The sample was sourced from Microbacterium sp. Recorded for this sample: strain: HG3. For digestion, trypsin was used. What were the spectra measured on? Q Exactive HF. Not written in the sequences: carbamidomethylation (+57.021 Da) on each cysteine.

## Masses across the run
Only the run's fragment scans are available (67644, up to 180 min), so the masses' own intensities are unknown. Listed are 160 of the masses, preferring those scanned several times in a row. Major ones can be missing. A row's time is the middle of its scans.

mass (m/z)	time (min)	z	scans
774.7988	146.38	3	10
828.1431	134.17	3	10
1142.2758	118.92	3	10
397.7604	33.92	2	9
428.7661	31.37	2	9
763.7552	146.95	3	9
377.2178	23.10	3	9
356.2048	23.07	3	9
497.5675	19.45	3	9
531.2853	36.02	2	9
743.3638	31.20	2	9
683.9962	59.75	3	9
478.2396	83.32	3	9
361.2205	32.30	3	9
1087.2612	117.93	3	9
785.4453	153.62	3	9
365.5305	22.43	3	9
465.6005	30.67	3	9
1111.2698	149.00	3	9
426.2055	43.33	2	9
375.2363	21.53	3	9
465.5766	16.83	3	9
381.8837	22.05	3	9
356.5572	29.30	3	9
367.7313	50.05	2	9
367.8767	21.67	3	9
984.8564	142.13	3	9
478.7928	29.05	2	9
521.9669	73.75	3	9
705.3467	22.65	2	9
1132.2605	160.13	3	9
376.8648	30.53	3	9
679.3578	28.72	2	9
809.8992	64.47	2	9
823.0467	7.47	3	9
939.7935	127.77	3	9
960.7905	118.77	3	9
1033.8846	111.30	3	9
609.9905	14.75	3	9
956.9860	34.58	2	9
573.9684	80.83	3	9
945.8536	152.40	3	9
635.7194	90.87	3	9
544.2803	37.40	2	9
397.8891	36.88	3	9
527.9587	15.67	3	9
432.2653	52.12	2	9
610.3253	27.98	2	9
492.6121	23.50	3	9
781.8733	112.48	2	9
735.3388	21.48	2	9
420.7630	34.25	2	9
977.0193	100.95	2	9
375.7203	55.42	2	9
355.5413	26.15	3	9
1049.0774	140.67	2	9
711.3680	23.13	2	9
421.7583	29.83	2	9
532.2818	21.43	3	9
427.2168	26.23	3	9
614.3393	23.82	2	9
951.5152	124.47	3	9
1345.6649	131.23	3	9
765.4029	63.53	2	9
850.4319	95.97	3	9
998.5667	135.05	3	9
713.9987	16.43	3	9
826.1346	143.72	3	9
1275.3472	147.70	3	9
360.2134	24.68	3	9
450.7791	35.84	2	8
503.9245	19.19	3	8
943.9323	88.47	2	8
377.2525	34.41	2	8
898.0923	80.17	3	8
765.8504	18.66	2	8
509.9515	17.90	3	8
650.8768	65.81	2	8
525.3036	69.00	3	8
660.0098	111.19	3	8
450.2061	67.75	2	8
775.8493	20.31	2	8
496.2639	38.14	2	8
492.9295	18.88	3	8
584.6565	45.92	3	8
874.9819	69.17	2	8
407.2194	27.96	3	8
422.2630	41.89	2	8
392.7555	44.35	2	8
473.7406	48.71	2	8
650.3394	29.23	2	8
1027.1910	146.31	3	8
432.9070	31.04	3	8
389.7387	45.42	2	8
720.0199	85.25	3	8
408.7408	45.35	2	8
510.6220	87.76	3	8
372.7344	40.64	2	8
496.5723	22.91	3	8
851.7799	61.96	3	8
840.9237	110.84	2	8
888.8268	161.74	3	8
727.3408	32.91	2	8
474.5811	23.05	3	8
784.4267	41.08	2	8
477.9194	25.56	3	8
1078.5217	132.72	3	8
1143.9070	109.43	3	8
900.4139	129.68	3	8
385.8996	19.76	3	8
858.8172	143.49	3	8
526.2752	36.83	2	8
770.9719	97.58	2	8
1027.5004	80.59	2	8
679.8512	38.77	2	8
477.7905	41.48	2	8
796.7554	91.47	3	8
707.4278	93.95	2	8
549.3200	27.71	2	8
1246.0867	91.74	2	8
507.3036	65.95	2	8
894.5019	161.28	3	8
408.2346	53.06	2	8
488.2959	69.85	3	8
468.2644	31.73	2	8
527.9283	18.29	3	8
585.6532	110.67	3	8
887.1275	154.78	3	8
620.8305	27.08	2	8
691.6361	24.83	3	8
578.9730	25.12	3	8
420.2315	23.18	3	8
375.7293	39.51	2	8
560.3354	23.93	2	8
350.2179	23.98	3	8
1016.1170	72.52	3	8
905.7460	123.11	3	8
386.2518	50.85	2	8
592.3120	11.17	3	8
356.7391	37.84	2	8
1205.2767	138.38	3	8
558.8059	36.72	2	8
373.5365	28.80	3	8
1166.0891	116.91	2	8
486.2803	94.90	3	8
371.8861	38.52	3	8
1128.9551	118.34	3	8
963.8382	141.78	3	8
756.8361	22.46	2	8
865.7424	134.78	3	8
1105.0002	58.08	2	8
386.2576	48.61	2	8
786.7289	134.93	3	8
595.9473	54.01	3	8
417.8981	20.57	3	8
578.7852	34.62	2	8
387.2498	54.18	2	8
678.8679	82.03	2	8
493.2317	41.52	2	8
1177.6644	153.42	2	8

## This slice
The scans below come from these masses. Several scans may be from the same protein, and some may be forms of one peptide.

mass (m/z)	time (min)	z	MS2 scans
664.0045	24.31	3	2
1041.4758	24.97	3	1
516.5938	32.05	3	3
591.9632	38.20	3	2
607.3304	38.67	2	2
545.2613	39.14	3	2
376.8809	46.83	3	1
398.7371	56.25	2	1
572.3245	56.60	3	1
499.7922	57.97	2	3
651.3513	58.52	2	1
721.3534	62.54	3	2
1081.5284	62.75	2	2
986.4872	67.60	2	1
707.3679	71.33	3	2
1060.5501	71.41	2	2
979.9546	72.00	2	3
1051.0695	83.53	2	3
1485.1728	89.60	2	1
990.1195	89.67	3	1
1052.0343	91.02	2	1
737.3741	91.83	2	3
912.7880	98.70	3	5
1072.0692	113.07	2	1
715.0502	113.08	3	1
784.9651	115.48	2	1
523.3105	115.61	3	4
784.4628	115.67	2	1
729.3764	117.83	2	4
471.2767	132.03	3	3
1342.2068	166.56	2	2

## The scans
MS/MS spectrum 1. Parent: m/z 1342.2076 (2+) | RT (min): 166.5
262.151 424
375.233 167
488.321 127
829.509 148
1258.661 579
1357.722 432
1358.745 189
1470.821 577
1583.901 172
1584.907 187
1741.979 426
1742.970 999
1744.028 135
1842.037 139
What each peak is:
262.15: y2
375.23: y3
488.32: y4
829.51: y7
1258.66: y11
1357.72: y12
1470.82: y13
1583.90: y14
1741.98: y16
1584.91: y14+i
Rank 1: LNEEDELVSALLVNAEDDILLISR 0.90
Source protein: DNA gyrase subunit A (gyrA, A0ACD4B600, Microbacterium maritypicum)

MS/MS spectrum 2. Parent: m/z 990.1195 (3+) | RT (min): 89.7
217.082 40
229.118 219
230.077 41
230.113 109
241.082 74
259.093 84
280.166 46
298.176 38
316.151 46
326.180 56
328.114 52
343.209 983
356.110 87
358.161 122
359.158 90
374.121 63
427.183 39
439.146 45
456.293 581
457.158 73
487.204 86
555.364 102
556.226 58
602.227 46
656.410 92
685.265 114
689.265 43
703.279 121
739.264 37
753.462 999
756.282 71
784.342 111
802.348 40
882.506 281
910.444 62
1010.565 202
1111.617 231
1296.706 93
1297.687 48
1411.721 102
What each peak is:
343.21: y3
456.29: y4
555.36: y5
656.41: y6
753.46: y7
882.51: y8
1010.57: y9
1111.62: y10
1411.72: y13
229.12: b2
358.16: b3
487.20: b4
602.23: b5
703.28: b6
802.35: b7
326.18: y3-NH3
685.27: b6-H2O
784.34: b7-H2O
217.08: DT internal
230.08: DN internal
230.11: QT internal
241.08: EE-H2O internal
259.09: EE internal
280.17: PTV-H2O internal
298.18: PTV internal
316.15: DTV internal
356.11: EED-H2O internal
359.16: TQE internal
374.12: EED internal
Rank 1: DIEEDTVDFTDNYDGQTQEPTVLPAR 0.95
Source protein: DNA gyrase subunit A (gyrA, A0ACD4B600, Microbacterium maritypicum)

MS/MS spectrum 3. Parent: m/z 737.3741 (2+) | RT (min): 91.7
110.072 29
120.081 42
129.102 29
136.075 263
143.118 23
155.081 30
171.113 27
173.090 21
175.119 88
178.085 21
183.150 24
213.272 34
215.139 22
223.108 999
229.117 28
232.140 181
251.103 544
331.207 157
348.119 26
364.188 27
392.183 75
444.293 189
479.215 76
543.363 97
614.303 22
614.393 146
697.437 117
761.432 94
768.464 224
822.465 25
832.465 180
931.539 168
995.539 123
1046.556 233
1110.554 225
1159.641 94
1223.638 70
What each peak is:
175.12: y1
232.14: y2
331.21: y3
444.29: y4
543.36: y5
614.39: y6
761.43: y7
832.47: y8
995.54: y9
1110.55: y10
1223.64: y11
251.10: b2
364.19: b3
479.22: b4
697.44: y7-CH4SO
931.54: y9-CH4SO
1046.56: y10-CH4SO
1159.64: y11-CH4SO
223.11: a2
143.12: AV-CO internal
171.11: AV internal
229.12: LD internal
392.18: YLD internal
136.08: Y immonium
Rank 1: SYLDYAM(+15.99)AVIVGR 0.90; else SYLDYAMSVIVGR 0.05
More than one sequence is compatible with the scan.
Source protein: DNA gyrase subunit A (gyrA, A0ACD4B600, Microbacterium maritypicum)

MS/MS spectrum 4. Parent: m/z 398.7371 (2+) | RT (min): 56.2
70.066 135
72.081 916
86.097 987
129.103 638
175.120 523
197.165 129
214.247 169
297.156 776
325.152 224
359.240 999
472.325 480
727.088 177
What each peak is:
175.12: y1
359.24: y3
472.33: y4
325.15: b4
297.16: a4
72.08: V immonium
86.10: L/I immonium
Rank 1: (-17.03)-QGGVIAIR 0.90
Source protein: DNA gyrase subunit A (gyrA, A0ACD4B600, Microbacterium maritypicum)

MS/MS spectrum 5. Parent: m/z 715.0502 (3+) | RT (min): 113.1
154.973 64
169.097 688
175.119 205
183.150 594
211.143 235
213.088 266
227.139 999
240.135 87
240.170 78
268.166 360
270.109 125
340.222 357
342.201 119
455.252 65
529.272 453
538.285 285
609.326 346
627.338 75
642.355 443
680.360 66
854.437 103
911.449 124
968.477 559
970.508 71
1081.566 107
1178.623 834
What each peak is:
175.12: y1
529.27: y4
642.36: y5
854.44: y7
911.45: y8
968.48: y9
1081.57: y10
1178.62: y11
227.14: b2
340.22: b3
455.25: b4
627.34: b6
538.29: b5-H2O
609.33: b6-H2O
680.36: b7-H2O
169.10: AP internal
183.15: PL-CO internal
211.14: PL internal
213.09: PD internal
240.14: AAP internal
268.17: PAV internal
270.11: GPD internal
342.20: LLD internal
Rank 1: (+42.01)-ALLDTAAPAVPLGGPDLPQER 0.99

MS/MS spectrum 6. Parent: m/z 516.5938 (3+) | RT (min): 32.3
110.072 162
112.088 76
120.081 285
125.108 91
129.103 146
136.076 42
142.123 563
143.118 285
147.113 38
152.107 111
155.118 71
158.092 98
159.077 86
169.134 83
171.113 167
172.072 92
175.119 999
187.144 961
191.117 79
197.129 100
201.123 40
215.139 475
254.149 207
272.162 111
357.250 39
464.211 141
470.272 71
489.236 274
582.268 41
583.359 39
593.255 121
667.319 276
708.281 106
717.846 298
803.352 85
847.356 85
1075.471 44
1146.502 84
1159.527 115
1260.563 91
What each peak is:
175.12: y1
464.21: y4
593.26: y5
708.28: y6
489.24: y8^2
582.27: y10^2
667.32: y12^2
717.85: y13^2
215.14: b2
272.16: b3
158.09: y1-NH3
847.36: y7-NH3
1075.47: y9-NH3
1146.50: y10-NH3
197.13: b2-H2O
254.15: b3-H2O
187.14: a2
143.12: GI-CO internal
159.08: TG internal
171.11: GI internal
112.09: R-NH3 immonium
Rank 1: ITGIADIRDESSDR 0.99
Source protein: DNA gyrase subunit A (gyrA, A0ACD4B600, Microbacterium maritypicum)

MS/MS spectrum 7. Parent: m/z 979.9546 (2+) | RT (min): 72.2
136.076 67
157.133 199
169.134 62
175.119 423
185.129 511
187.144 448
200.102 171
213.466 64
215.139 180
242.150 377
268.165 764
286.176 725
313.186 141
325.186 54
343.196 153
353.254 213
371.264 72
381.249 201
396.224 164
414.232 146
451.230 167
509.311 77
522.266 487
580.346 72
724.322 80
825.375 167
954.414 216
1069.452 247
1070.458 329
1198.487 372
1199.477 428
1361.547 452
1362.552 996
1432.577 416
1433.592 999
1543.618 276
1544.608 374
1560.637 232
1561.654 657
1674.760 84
What each peak is:
175.12: y1
451.23: y3
522.27: y4
724.32: y6
825.38: y7
954.41: y8
1069.45: y9
1198.49: y10
1361.55: y11
1432.58: y12
1560.64: y13
185.13: b2
286.18: b3
1543.62: y13-NH3
268.17: b3-H2O
381.25: b4-H2O
509.31: b5-H2O
580.35: b6-H2O
157.13: a2
187.14: TI-CO internal
200.10: QA internal
215.14: TI internal
242.15: IQ internal
313.19: IQA internal
325.19: TIQ-H2O internal
343.20: TIQ internal
414.23: ATIQ internal
136.08: Y immonium
1070.46: y9+i
1544.61: y13-NH3+i
Rank 1: LATIQAYEDETSDAFER 0.95

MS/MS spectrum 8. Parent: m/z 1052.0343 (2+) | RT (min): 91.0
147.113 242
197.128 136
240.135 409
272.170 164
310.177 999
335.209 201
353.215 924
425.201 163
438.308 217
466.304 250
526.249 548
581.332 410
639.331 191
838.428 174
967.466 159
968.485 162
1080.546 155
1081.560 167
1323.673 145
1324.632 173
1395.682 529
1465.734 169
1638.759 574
What each peak is:
147.11: y1
310.18: y2
425.20: y3
526.25: y4
639.33: y5
838.43: y7
967.47: y8
1080.55: y9
240.14: b2
353.22: b3
466.30: b4
581.33: b5
335.21: b3-H2O
438.31: a4
Rank 1: (-17.03)-QKIIDQANELEAQITDYK 0.99
Source protein: DNA gyrase subunit A (gyrA, A0ACD4B600, Microbacterium maritypicum)

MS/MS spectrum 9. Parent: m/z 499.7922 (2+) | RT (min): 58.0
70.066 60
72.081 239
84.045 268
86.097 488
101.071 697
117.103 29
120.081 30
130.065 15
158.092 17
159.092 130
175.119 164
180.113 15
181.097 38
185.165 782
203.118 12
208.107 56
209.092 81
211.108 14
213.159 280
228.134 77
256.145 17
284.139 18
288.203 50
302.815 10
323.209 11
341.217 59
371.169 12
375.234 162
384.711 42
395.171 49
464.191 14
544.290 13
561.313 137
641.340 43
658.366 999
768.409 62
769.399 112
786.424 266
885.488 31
What each peak is:
175.12: y1
288.20: y2
375.23: y3
561.31: y4
658.37: y5
786.42: y6
885.49: y7
213.16: b2
341.22: b3
158.09: y1-NH3
544.29: y4-NH3
641.34: y5-NH3
768.41: y6-H2O
769.40: y6-NH3
384.71: y6-H2O^2
323.21: b3-H2O
185.17: a2
228.13: VQ internal
256.15: PW-CO internal
284.14: PW internal
371.17: PWS internal
70.07: P immonium
72.08: V immonium
84.05: Q-NH3 immonium
86.10: L/I immonium
101.07: Q immonium
159.09: W immonium
Rank 1: LVQPWSLR 0.99
Source protein: DNA gyrase subunit A (gyrA, A0ACD4B600, Microbacterium maritypicum)

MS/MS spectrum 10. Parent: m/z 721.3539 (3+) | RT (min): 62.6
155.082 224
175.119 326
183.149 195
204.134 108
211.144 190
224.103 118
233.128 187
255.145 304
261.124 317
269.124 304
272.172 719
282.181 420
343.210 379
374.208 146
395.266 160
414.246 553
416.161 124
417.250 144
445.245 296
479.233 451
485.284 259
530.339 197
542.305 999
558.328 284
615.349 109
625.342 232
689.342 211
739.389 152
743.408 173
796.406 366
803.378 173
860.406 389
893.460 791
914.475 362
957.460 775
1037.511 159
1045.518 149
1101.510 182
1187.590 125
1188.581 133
What each peak is:
175.12: y1
272.17: y2
343.21: y3
414.25: y4
485.28: y5
542.31: y6
689.34: y7
803.38: y8
860.41: y9
957.46: y10
479.23: y10^2
1101.51: y12
261.12: b2
374.21: b3
445.25: b4
558.33: b5
615.35: b6
743.41: b7
914.48: b9
255.15: y2-NH3
625.34: y7-CH4SO
739.39: y8-CH4SO
796.41: y9-CH4SO
893.46: y10-CH4SO
1037.51: y12-CH4SO
1187.59: b12-H2O
233.13: a2
417.25: a4
155.08: PG internal
183.15: PL-CO internal
211.14: PL internal
269.12: PGN internal
282.18: PLA internal
395.27: PLAL internal
416.16: PGNM(+15.99) internal
Rank 1: YPLALGQGNFGSPGNM(+15.99)GAAAPR 0.99
Source protein: DNA gyrase subunit A (gyrA, A0ACD4B600, Microbacterium maritypicum)

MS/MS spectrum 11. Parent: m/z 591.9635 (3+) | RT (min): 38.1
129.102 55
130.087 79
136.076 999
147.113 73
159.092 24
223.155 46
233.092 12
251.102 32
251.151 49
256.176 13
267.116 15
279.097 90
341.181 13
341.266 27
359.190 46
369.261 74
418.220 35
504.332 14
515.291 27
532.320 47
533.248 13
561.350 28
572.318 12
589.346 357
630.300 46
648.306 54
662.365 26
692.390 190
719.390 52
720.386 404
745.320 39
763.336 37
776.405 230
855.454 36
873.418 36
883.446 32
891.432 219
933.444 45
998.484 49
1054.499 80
What each peak is:
147.11: y1
359.19: y3
515.29: y4
662.37: y5
719.39: y6
776.41: y7
891.43: y8
1054.50: y9
256.18: b2
369.26: b3
532.32: b4
589.35: b5
720.39: b6
883.45: b7
998.48: b8
630.30: b11^2
129.10: y1-H2O
130.09: y1-NH3
341.18: y3-H2O
873.42: y8-H2O
572.32: b5-NH3
341.27: a3
504.33: a4
561.35: a5
692.39: a6
855.45: a7
251.10: YD-CO internal
279.10: YD internal
418.22: GGFR internal
136.08: Y immonium
Rank 1: RVIYGMYDGGFRPDK 0.99
Source protein: DNA gyrase subunit A (gyrA, A0ACD4B600, Microbacterium maritypicum)

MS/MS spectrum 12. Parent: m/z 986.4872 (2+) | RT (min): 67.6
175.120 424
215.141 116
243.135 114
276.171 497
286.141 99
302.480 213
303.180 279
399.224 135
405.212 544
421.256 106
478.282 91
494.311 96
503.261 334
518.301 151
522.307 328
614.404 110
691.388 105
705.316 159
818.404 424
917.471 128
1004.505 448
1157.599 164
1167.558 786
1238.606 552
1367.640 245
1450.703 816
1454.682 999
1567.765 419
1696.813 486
What each peak is:
175.12: y1
303.18: y2
503.26: y4
705.32: y6
818.40: y7
917.47: y8
1004.51: y9
1167.56: y10
1238.61: y11
1367.64: y12
1454.68: y13
1567.77: y14
1696.81: y15
276.17: b2
405.21: b3
518.30: b4
215.14: EI-CO internal
243.14: EI internal
Rank 1: FKEISEAYSVLSDAEQR 0.99

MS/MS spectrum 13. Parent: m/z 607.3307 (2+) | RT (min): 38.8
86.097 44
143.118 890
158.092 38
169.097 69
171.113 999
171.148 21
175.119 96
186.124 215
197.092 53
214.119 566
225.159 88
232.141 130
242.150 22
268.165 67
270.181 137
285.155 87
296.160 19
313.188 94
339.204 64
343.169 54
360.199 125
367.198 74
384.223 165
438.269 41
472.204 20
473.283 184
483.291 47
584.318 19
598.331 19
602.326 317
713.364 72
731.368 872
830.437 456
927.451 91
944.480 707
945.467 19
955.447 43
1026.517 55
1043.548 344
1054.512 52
What each peak is:
175.12: y1
232.14: y2
360.20: y3
473.28: y4
602.33: y5
731.37: y6
830.44: y7
944.48: y8
1043.55: y9
171.11: b2
270.18: b3
384.22: b4
483.29: b5
158.09: y1-NH3
343.17: y3-NH3
584.32: y5-H2O
713.36: y6-H2O
927.45: y8-NH3
1026.52: y9-NH3
367.20: b4-NH3
143.12: a2
598.33: precursor-H2O^2
186.12: VN-CO internal
214.12: VN internal
242.15: IQ internal
313.19: VVN internal
472.20: NVEE internal
86.10: L/I immonium
Rank 1: AVVNVEEIQGR 0.99
Source protein: DNA gyrase subunit A (gyrA, A0ACD4B600, Microbacterium maritypicum)

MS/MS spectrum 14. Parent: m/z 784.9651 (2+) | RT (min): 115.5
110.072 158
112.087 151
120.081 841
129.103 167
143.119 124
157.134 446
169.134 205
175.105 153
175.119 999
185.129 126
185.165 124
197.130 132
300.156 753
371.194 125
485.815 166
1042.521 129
What each peak is:
175.12: y1
185.13: b2
300.16: b3
371.19: b4
157.13: a2
112.09: R-NH3 immonium
Rank 1: ALDALDEVIALIRR at M+1 0.85
Source protein: DNA gyrase subunit A (gyrA, A0ACD4B600, Microbacterium maritypicum)

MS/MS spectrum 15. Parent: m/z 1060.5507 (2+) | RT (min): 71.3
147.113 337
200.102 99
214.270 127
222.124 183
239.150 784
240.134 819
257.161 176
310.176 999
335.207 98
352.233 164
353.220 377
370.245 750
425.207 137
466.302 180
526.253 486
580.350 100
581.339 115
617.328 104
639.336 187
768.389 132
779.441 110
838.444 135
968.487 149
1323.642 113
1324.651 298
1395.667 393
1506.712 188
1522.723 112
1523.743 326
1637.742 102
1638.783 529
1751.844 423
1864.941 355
Against scan 8, the neutral mass is about 17.03 Da heavier. The peaks in common include scan 8's y1, y2, y3, y4, y5 and y7. Moved by the same mass: that scan's b2 to 257.16, b3 to 370.25.
What each peak is:
147.11: y1
310.18: y2
425.21: y3
526.25: y4
639.34: y5
838.44: y7
1323.64: y11
1522.72: y13
1637.74: y14
257.16: b2
370.25: b3
239.15: b2-H2O
240.13: b2-NH3
352.23: b3-H2O
353.22: b3-NH3
466.30: b4-NH3
580.35: b5-H2O
581.34: b5-NH3
779.44: b7-H2O
200.10: QA internal
Rank 1: QKIIDQANELEAQITDYK 0.99
Source protein: DNA gyrase subunit A (gyrA, A0ACD4B600, Microbacterium maritypicum)

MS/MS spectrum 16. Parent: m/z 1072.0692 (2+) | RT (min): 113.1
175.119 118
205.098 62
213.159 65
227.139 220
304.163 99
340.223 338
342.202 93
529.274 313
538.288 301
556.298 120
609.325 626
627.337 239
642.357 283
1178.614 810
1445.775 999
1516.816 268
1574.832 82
The same neutral mass as scan 5, at another charge and at about the same time. Shared peaks include that scan's b2, b3, b6, y1, y4, y5 and y11.
What each peak is:
175.12: y1
304.16: y2
529.27: y4
642.36: y5
1178.61: y11
1445.78: y14
1516.82: y15
227.14: b2
340.22: b3
556.30: b5
627.34: b6
538.29: b5-H2O
609.33: b6-H2O
342.20: LLD internal
Rank 1: (+42.01)-ALLDTAAPAVPLGGPDLPQER 0.99

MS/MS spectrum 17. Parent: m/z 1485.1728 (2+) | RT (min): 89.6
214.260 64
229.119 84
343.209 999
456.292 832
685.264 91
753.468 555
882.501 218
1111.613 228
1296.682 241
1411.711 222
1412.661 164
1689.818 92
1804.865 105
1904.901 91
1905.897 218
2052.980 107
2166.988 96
What each peak is:
343.21: y3
456.29: y4
753.47: y7
882.50: y8
1111.61: y10
1296.68: y12
1411.71: y13
1904.90: y17
2166.99: y19
229.12: b2
685.26: b6-H2O
1905.90: y17+i
Rank 1: DIEEDTVDFTDNYDGQTQEPTVLPAR at M+1 0.85
Source protein: DNA gyrase subunit A (gyrA, A0ACD4B600, Microbacterium maritypicum)

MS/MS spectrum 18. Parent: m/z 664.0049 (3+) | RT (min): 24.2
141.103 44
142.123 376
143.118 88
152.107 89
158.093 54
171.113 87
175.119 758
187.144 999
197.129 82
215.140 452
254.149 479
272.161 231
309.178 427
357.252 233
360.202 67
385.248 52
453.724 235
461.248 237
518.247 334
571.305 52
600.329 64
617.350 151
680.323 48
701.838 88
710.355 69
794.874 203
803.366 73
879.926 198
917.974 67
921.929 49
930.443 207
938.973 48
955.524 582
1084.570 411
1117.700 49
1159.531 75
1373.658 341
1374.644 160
Against scan 6, the neutral mass is about 442.23 Da heavier. Recurring here: that scan's b2, b3 and y1. Moved by the same mass, divided by the ion's charge: scan 6's y8^2 to 710.36 (y12^2 here), y13^2 to 938.97 (y17^2 here).
What each peak is:
175.12: y1
360.20: y3
461.25: y4
617.35: y5
309.18: y5^2
453.72: y8^2
518.25: y9^2
710.36: y12^2
938.97: y17^2
215.14: b2
272.16: b3
385.25: b4
571.31: b6
955.52: b9
1084.57: b10
1373.66: b13
158.09: y1-NH3
600.33: y5-NH3
701.84: y12-NH3^2
794.87: y14-NH3^2
879.93: y16-NH3^2
930.44: y17-NH3^2
197.13: b2-H2O
254.15: b3-H2O
187.14: a2
357.25: a4
143.12: GI-CO internal
171.11: GI internal
Rank 1: ITGIADIRDESSDRTGQR 0.99
Source protein: DNA gyrase subunit A (gyrA, A0ACD4B600, Microbacterium maritypicum)

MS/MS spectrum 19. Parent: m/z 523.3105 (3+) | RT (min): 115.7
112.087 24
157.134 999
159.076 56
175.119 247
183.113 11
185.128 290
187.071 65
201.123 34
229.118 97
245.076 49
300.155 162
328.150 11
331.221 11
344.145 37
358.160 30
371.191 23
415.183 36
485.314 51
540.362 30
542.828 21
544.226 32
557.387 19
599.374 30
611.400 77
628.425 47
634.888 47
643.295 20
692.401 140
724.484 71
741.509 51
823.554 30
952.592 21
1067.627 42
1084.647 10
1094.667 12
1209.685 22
What each peak is:
175.12: y1
331.22: y2
557.39: y4
628.43: y5
741.51: y6
485.31: y8^2
1084.65: y9
542.83: y9^2
599.37: y10^2
634.89: y11^2
692.40: y12^2
185.13: b2
300.16: b3
371.19: b4
540.36: y4-NH3
611.40: y5-NH3
724.48: y6-NH3
823.55: y7-NH3
952.59: y8-NH3
1067.63: y9-NH3
157.13: a2
159.08: DA-CO internal
187.07: DA internal
201.12: LD-CO internal
229.12: LD internal
245.08: DE internal
344.15: DEV internal
358.16: LDE internal
415.18: DALD internal
112.09: R-NH3 immonium
Rank 1: ALDALDEVIALIRR 0.99
Source protein: DNA gyrase subunit A (gyrA, A0ACD4B600, Microbacterium maritypicum)

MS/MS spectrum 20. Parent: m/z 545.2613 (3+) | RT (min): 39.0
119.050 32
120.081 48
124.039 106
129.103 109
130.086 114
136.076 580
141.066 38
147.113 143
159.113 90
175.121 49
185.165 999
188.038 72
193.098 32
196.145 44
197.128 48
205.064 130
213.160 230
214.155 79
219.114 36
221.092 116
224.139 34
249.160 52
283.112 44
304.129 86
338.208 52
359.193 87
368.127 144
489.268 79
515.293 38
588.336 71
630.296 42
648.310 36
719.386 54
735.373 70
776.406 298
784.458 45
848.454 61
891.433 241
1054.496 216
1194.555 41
Relative to scan 11, this peptide measures about 140.11 Da lighter. The peaks in common include scan 11's y1, y3, y4, y6, y7, y8 and y9.
What each peak is:
147.11: y1
359.19: y3
515.29: y4
719.39: y6
776.41: y7
891.43: y8
1054.50: y9
213.16: b2
129.10: y1-H2O
130.09: y1-NH3
1194.56: y11-CH4SO
185.17: a2
193.10: YG-CO internal
205.06: GM(+15.99) internal
221.09: YG internal
368.13: YGM(+15.99) internal
120.08: F immonium
136.08: Y immonium
Rank 1: VIYGM(+15.99)YDGGFRPDK 0.99
Source protein: DNA gyrase subunit A (gyrA, A0ACD4B600, Microbacterium maritypicum)
Likely interfering peptide: QLLM(+15.99)VGGVEK, 2+, precursor 545.30. Ions: y5 489.27, y6 588.34, y7 735.37, y8 848.45

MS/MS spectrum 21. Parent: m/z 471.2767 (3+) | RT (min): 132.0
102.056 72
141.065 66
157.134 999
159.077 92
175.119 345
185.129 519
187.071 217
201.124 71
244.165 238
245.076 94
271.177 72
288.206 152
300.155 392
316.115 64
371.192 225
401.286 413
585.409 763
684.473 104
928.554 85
Compared with scan 19, the neutral mass is about 156.10 Da lighter. Shared peaks include scan 19's b2, b3, b4 and y1. Moved by the same mass: that scan's y4 to 401.29 (y3 here), y6 to 585.41 (y5 here), y9 to 928.55 (y8 here).
What each peak is:
175.12: y1
288.21: y2
401.29: y3
585.41: y5
684.47: y6
928.55: y8
185.13: b2
300.16: b3
371.19: b4
271.18: y2-NH3
157.13: a2
159.08: DA-CO internal
187.07: DA internal
245.08: DE internal
102.06: E immonium
Rank 1: ALDALDEVIALIR 0.99
Source protein: DNA gyrase subunit A (gyrA, A0ACD4B600, Microbacterium maritypicum)

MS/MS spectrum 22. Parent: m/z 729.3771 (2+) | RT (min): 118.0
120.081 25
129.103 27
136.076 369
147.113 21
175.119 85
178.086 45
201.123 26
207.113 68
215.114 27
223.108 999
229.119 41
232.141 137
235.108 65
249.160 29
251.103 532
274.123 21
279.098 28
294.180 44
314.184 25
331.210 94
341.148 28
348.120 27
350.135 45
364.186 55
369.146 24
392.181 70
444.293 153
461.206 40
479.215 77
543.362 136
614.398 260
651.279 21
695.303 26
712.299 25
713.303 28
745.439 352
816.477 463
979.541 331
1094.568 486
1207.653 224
Compared with scan 3, the neutral mass is about 15.99 Da lighter. Shared peaks include scan 3's b3, b4, y1, y2, y3, y4, y5 and y6. Moved by the same mass: that scan's y7 to 745.44, y8 to 816.48, y9 to 979.54, y10 to 1094.57, y11 to 1207.65.
What each peak is:
175.12: y1
232.14: y2
331.21: y3
444.29: y4
543.36: y5
614.40: y6
745.44: y7
816.48: y8
979.54: y9
1094.57: y10
1207.65: y11
251.10: b2
364.19: b3
479.22: b4
215.11: y2-NH3
314.18: y3-NH3
461.21: b4-H2O
695.30: b6-H2O
223.11: a2
201.12: LD-CO internal
207.11: YA-CO internal
229.12: LD internal
235.11: YA internal
274.12: AMA internal
279.10: DY internal
350.14: DYA internal
392.18: YLD internal
136.08: Y immonium
Rank 1: SYLDYAMAVIVGR 0.99
Source protein: DNA gyrase subunit A (gyrA, A0ACD4B600, Microbacterium maritypicum)

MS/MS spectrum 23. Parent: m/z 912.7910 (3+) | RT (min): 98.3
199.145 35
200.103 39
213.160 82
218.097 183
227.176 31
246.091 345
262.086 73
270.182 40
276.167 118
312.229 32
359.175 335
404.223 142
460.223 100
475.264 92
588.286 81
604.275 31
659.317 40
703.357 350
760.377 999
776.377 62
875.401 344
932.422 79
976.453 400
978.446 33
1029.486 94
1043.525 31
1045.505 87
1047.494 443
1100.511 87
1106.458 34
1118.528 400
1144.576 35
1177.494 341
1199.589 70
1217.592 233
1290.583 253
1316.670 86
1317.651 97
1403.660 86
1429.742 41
What each peak is: no assignments
Rank 1: no reliable match

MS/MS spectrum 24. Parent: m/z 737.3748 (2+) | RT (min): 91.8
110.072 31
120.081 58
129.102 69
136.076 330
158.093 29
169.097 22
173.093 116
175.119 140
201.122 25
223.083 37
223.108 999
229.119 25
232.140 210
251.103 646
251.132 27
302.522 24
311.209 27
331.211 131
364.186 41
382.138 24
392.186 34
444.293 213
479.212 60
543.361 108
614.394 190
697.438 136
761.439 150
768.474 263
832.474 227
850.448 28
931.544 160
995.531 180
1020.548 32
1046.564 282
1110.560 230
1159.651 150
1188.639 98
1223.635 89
The same precursor as scan 3 and at about the same time. The peaks in common include scan 3's y4, y5, y6, y7, y8, y9, y10 and y11.
What each peak is:
175.12: y1
232.14: y2
331.21: y3
444.29: y4
543.36: y5
614.39: y6
761.44: y7
832.47: y8
995.53: y9
1110.56: y10
1223.64: y11
251.10: b2
364.19: b3
479.21: b4
158.09: y1-NH3
697.44: y7-CH4SO
768.47: y8-CH4SO
1046.56: y10-CH4SO
1159.65: y11-CH4SO
223.11: a2
201.12: LD-CO internal
229.12: LD internal
136.08: Y immonium
Rank 1: SYLDYAM(+15.99)AVIVGR 0.90; else SYLDYAMSVIVGR 0.10
More than one sequence is compatible with the scan.
Source protein: DNA gyrase subunit A (gyrA, A0ACD4B600, Microbacterium maritypicum)

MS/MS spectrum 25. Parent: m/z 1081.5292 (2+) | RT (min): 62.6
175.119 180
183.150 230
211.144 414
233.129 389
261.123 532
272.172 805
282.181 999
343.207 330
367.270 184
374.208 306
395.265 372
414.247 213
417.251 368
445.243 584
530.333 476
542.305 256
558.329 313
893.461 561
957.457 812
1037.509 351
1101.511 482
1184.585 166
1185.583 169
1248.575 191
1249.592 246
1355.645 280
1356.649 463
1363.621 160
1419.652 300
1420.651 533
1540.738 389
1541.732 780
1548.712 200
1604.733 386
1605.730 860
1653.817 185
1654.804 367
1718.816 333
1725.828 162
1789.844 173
The same neutral mass as scan 10, at another charge and at about the same time. Recurring here: scan 10's b5, y1, y2, y3, y4, y6, y10 and y12.
What each peak is:
175.12: y1
272.17: y2
343.21: y3
414.25: y4
542.31: y6
957.46: y10
1101.51: y12
1248.58: y13
1419.65: y15
1604.73: y17
261.12: b2
374.21: b3
445.24: b4
558.33: b5
893.46: y10-CH4SO
1037.51: y12-CH4SO
1184.59: y13-CH4SO
1355.65: y15-CH4SO
1653.82: y18-CH4SO
233.13: a2
417.25: a4
530.33: a5
282.18: PLA internal
395.27: PLAL internal
1185.58: y13-CH4SO+i
1356.65: y15-CH4SO+i
Rank 1: YPLALGQGNFGSPGNM(+15.99)GAAAPR 0.99
Source protein: DNA gyrase subunit A (gyrA, A0ACD4B600, Microbacterium maritypicum)

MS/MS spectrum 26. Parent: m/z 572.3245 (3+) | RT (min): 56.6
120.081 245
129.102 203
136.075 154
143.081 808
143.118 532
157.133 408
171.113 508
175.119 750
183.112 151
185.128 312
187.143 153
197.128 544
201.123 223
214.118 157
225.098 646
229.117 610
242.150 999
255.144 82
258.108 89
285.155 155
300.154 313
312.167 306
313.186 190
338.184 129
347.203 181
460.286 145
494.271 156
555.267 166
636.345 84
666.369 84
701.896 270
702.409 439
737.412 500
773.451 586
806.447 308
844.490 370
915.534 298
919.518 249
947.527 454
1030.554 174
What each peak is:
175.12: y1
494.27: y4
636.35: y6
947.53: y9
666.37: y12^2
701.90: y13^2
737.41: y14^2
143.08: b2
242.15: b3
313.19: b4
300.15: AID internal
120.08: F immonium
Rank 1: AAVAAIDRPLTAATAFR 0.99

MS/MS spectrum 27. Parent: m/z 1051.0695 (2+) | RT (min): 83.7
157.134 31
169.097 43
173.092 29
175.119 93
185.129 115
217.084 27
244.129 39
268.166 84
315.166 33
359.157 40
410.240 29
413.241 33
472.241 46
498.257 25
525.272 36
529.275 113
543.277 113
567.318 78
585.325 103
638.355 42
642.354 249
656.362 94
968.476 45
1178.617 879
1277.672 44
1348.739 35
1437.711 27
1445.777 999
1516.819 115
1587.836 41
Against scan 16, the neutral mass is about 42.00 Da lighter. Shared peaks include that scan's y1, y4, y5, y11, y14 and y15. Moved by the same mass: that scan's b6 to 585.33.
What each peak is:
175.12: y1
529.28: y4
642.35: y5
968.48: y9
1178.62: y11
1277.67: y12
1348.74: y13
1445.78: y14
1516.82: y15
1587.84: y16
185.13: b2
413.24: b4
585.33: b6
656.36: b7
567.32: b6-H2O
638.36: b7-H2O
157.13: a2
169.10: AP internal
173.09: TA internal
217.08: DT internal
244.13: TAA internal
268.17: PAV internal
359.16: DTAA internal
Rank 1: ALLDTAAPAVPLGGPDLPQER 0.99

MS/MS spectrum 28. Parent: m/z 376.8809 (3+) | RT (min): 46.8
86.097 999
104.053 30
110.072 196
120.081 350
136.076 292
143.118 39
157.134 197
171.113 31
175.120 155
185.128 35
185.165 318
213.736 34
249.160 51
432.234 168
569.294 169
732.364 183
What each peak is:
175.12: y1
432.23: y3
569.29: y4
732.36: y5
185.17: a2
143.12: VA-CO internal
157.13: AL-CO internal
171.11: VA internal
185.13: AL internal
86.10: L/I immonium
110.07: H immonium
136.08: Y immonium
Rank 1: LVALYHWAR 0.95

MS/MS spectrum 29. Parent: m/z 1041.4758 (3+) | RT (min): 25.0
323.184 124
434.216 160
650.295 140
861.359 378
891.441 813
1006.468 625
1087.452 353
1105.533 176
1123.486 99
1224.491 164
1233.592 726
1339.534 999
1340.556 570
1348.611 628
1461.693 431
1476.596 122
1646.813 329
What each peak is:
434.22: y3
650.30: y5
891.44: y7
1006.47: y8
1105.53: y9
1233.59: y10
1348.61: y11
1461.69: y12
1646.81: y14
861.36: b7
1087.45: b9
1224.49: b10
1339.53: b11
1476.60: b12
323.18: HGK internal
Rank 1: TDEERTEPEHDHGKIDQVDLQSEMQR 0.99
Source protein: DNA gyrase subunit A (gyrA, A0ACD4B600, Microbacterium maritypicum)

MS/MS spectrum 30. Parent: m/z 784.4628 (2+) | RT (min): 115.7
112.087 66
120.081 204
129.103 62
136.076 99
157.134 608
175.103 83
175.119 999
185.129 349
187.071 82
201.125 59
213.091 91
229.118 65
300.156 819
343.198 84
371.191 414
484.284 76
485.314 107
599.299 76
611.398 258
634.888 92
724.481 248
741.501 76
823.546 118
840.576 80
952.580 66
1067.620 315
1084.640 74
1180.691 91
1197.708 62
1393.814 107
Same neutral mass as scan 19, at another charge and at about the same time. Recurring here: scan 19's b2, b3, b4, y1, y6, y8^2, y9 and y11^2.
What each peak is:
175.12: y1
741.50: y6
840.58: y7
485.31: y8^2
1084.64: y9
1197.71: y10
634.89: y11^2
185.13: b2
300.16: b3
371.19: b4
484.28: b5
599.30: b6
1393.81: b13
611.40: y5-NH3
724.48: y6-NH3
823.55: y7-NH3
952.58: y8-NH3
1067.62: y9-NH3
1180.69: y10-NH3
157.13: a2
343.20: a4
187.07: DA internal
201.13: LD-CO internal
229.12: LD internal
112.09: R-NH3 immonium
Rank 1: ALDALDEVIALIRR 0.99
Source protein: DNA gyrase subunit A (gyrA, A0ACD4B600, Microbacterium maritypicum)

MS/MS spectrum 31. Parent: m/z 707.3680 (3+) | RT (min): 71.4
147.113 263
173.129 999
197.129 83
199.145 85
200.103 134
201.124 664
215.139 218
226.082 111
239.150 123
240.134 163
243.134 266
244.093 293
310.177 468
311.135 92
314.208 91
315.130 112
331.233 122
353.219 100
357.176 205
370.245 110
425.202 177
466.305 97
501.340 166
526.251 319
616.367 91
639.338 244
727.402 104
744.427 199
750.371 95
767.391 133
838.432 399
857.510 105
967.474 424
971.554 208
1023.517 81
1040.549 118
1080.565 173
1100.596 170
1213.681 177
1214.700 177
Same neutral mass as scan 15, at another charge and at about the same time. Shared peaks include scan 15's b3, y1, y2, y3, y4, y5 and y7.
What each peak is:
147.11: y1
310.18: y2
425.20: y3
526.25: y4
639.34: y5
767.39: y6
838.43: y7
967.47: y8
1080.57: y9
370.25: b3
750.37: y6-NH3
239.15: b2-H2O
240.13: b2-NH3
353.22: b3-NH3
466.31: b4-NH3
1023.52: b9-NH3
197.13: IT-H2O internal
200.10: QA internal
215.14: IT internal
243.13: EL internal
244.09: DQ internal
315.13: DQA internal
357.18: IDQ internal
Rank 1: QKIIDQANELEAQITDYK 0.99
Source protein: DNA gyrase subunit A (gyrA, A0ACD4B600, Microbacterium maritypicum)

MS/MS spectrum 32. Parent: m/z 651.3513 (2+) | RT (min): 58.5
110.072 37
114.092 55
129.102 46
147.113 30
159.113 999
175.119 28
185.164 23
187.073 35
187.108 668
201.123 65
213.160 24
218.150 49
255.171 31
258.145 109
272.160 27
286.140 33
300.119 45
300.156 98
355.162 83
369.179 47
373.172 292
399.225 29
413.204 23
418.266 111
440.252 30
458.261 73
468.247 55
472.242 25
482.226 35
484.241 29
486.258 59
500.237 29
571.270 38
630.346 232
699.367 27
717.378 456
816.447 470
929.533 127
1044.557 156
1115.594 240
What each peak is:
147.11: y1
218.15: y2
418.27: y4
630.35: y6
717.38: y7
816.45: y8
929.53: y9
1044.56: y10
1115.59: y11
187.11: b2
258.15: b3
373.17: b4
486.26: b5
129.10: y1-H2O
201.12: y2-NH3
699.37: y7-H2O
355.16: b4-H2O
468.25: b5-H2O
159.11: a2
458.26: a5
185.16: IV-CO internal
187.07: AD internal
213.16: IV internal
272.16: SLA internal
286.14: VAD internal
300.12: SPD internal
300.16: ADI internal
399.23: VADI internal
413.20: PDSL internal
484.24: PDSLA internal
Rank 1: SVADIVSPDSLAK 0.99
Source protein: Fe-S cluster assembly protein HesB (PWF71_15500, A0AAJ6AML5, Microbacterium maritypicum)

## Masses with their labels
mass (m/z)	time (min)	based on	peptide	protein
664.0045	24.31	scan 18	ITGIADIRDESSDRTGQR	gyrA
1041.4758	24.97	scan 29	TDEERTEPEHDHGKIDQVDLQSEMQR	gyrA
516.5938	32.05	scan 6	ITGIADIRDESSDR	gyrA
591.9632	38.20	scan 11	RVIYGMYDGGFRPDK	gyrA
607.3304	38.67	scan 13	AVVNVEEIQGR	gyrA
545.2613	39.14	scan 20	VIYGM(+15.99)YDGGFRPDK	gyrA
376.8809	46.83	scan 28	LVALYHWAR	-
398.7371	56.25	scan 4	(-17.03)-QGGVIAIR	gyrA
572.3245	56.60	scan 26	AAVAAIDRPLTAATAFR	-
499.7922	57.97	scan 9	LVQPWSLR	gyrA
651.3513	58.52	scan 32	SVADIVSPDSLAK	Fe-S cluster assembly protein HesB (A0AAJ6AML5)
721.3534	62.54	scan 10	YPLALGQGNFGSPGNM(+15.99)GAAAPR	gyrA
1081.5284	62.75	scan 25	YPLALGQGNFGSPGNM(+15.99)GAAAPR	gyrA
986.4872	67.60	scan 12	FKEISEAYSVLSDAEQR	-
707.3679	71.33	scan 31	QKIIDQANELEAQITDYK	gyrA
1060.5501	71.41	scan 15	QKIIDQANELEAQITDYK	gyrA
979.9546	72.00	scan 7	LATIQAYEDETSDAFER	-
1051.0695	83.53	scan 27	ALLDTAAPAVPLGGPDLPQER	-
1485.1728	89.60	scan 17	DIEEDTVDFTDNYDGQTQEPTVLPAR at M+1	gyrA
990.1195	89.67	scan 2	DIEEDTVDFTDNYDGQTQEPTVLPAR	gyrA
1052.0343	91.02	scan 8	(-17.03)-QKIIDQANELEAQITDYK	gyrA
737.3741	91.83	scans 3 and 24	SYLDYAM(+15.99)AVIVGR	gyrA
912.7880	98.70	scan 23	unlabelled	-
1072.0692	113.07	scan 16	(+42.01)-ALLDTAAPAVPLGGPDLPQER	-
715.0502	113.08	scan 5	(+42.01)-ALLDTAAPAVPLGGPDLPQER	-
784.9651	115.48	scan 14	ALDALDEVIALIRR at M+1	gyrA
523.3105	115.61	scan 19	ALDALDEVIALIRR	gyrA
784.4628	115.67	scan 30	ALDALDEVIALIRR	gyrA
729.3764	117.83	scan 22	SYLDYAMAVIVGR	gyrA
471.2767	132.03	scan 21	ALDALDEVIALIR	gyrA
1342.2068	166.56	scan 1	LNEEDELVSALLVNAEDDILLISR	gyrA

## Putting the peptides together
- Scans 1, 2, 3, 4, 6, 8, 9, 10, 11, 13, 14, 15, 17, 18, 19, 20, 21, 22, 24, 25, 29, 30 and 31: 15 peptides of DNA gyrase subunit A (gyrA, A0ACD4B600, Microbacterium maritypicum). These scans cover residues 2-40, 55-69, 100-129, 145-170, 256-266, 296-313, 397-410, 449-466 and 646-677 of its 851 residues.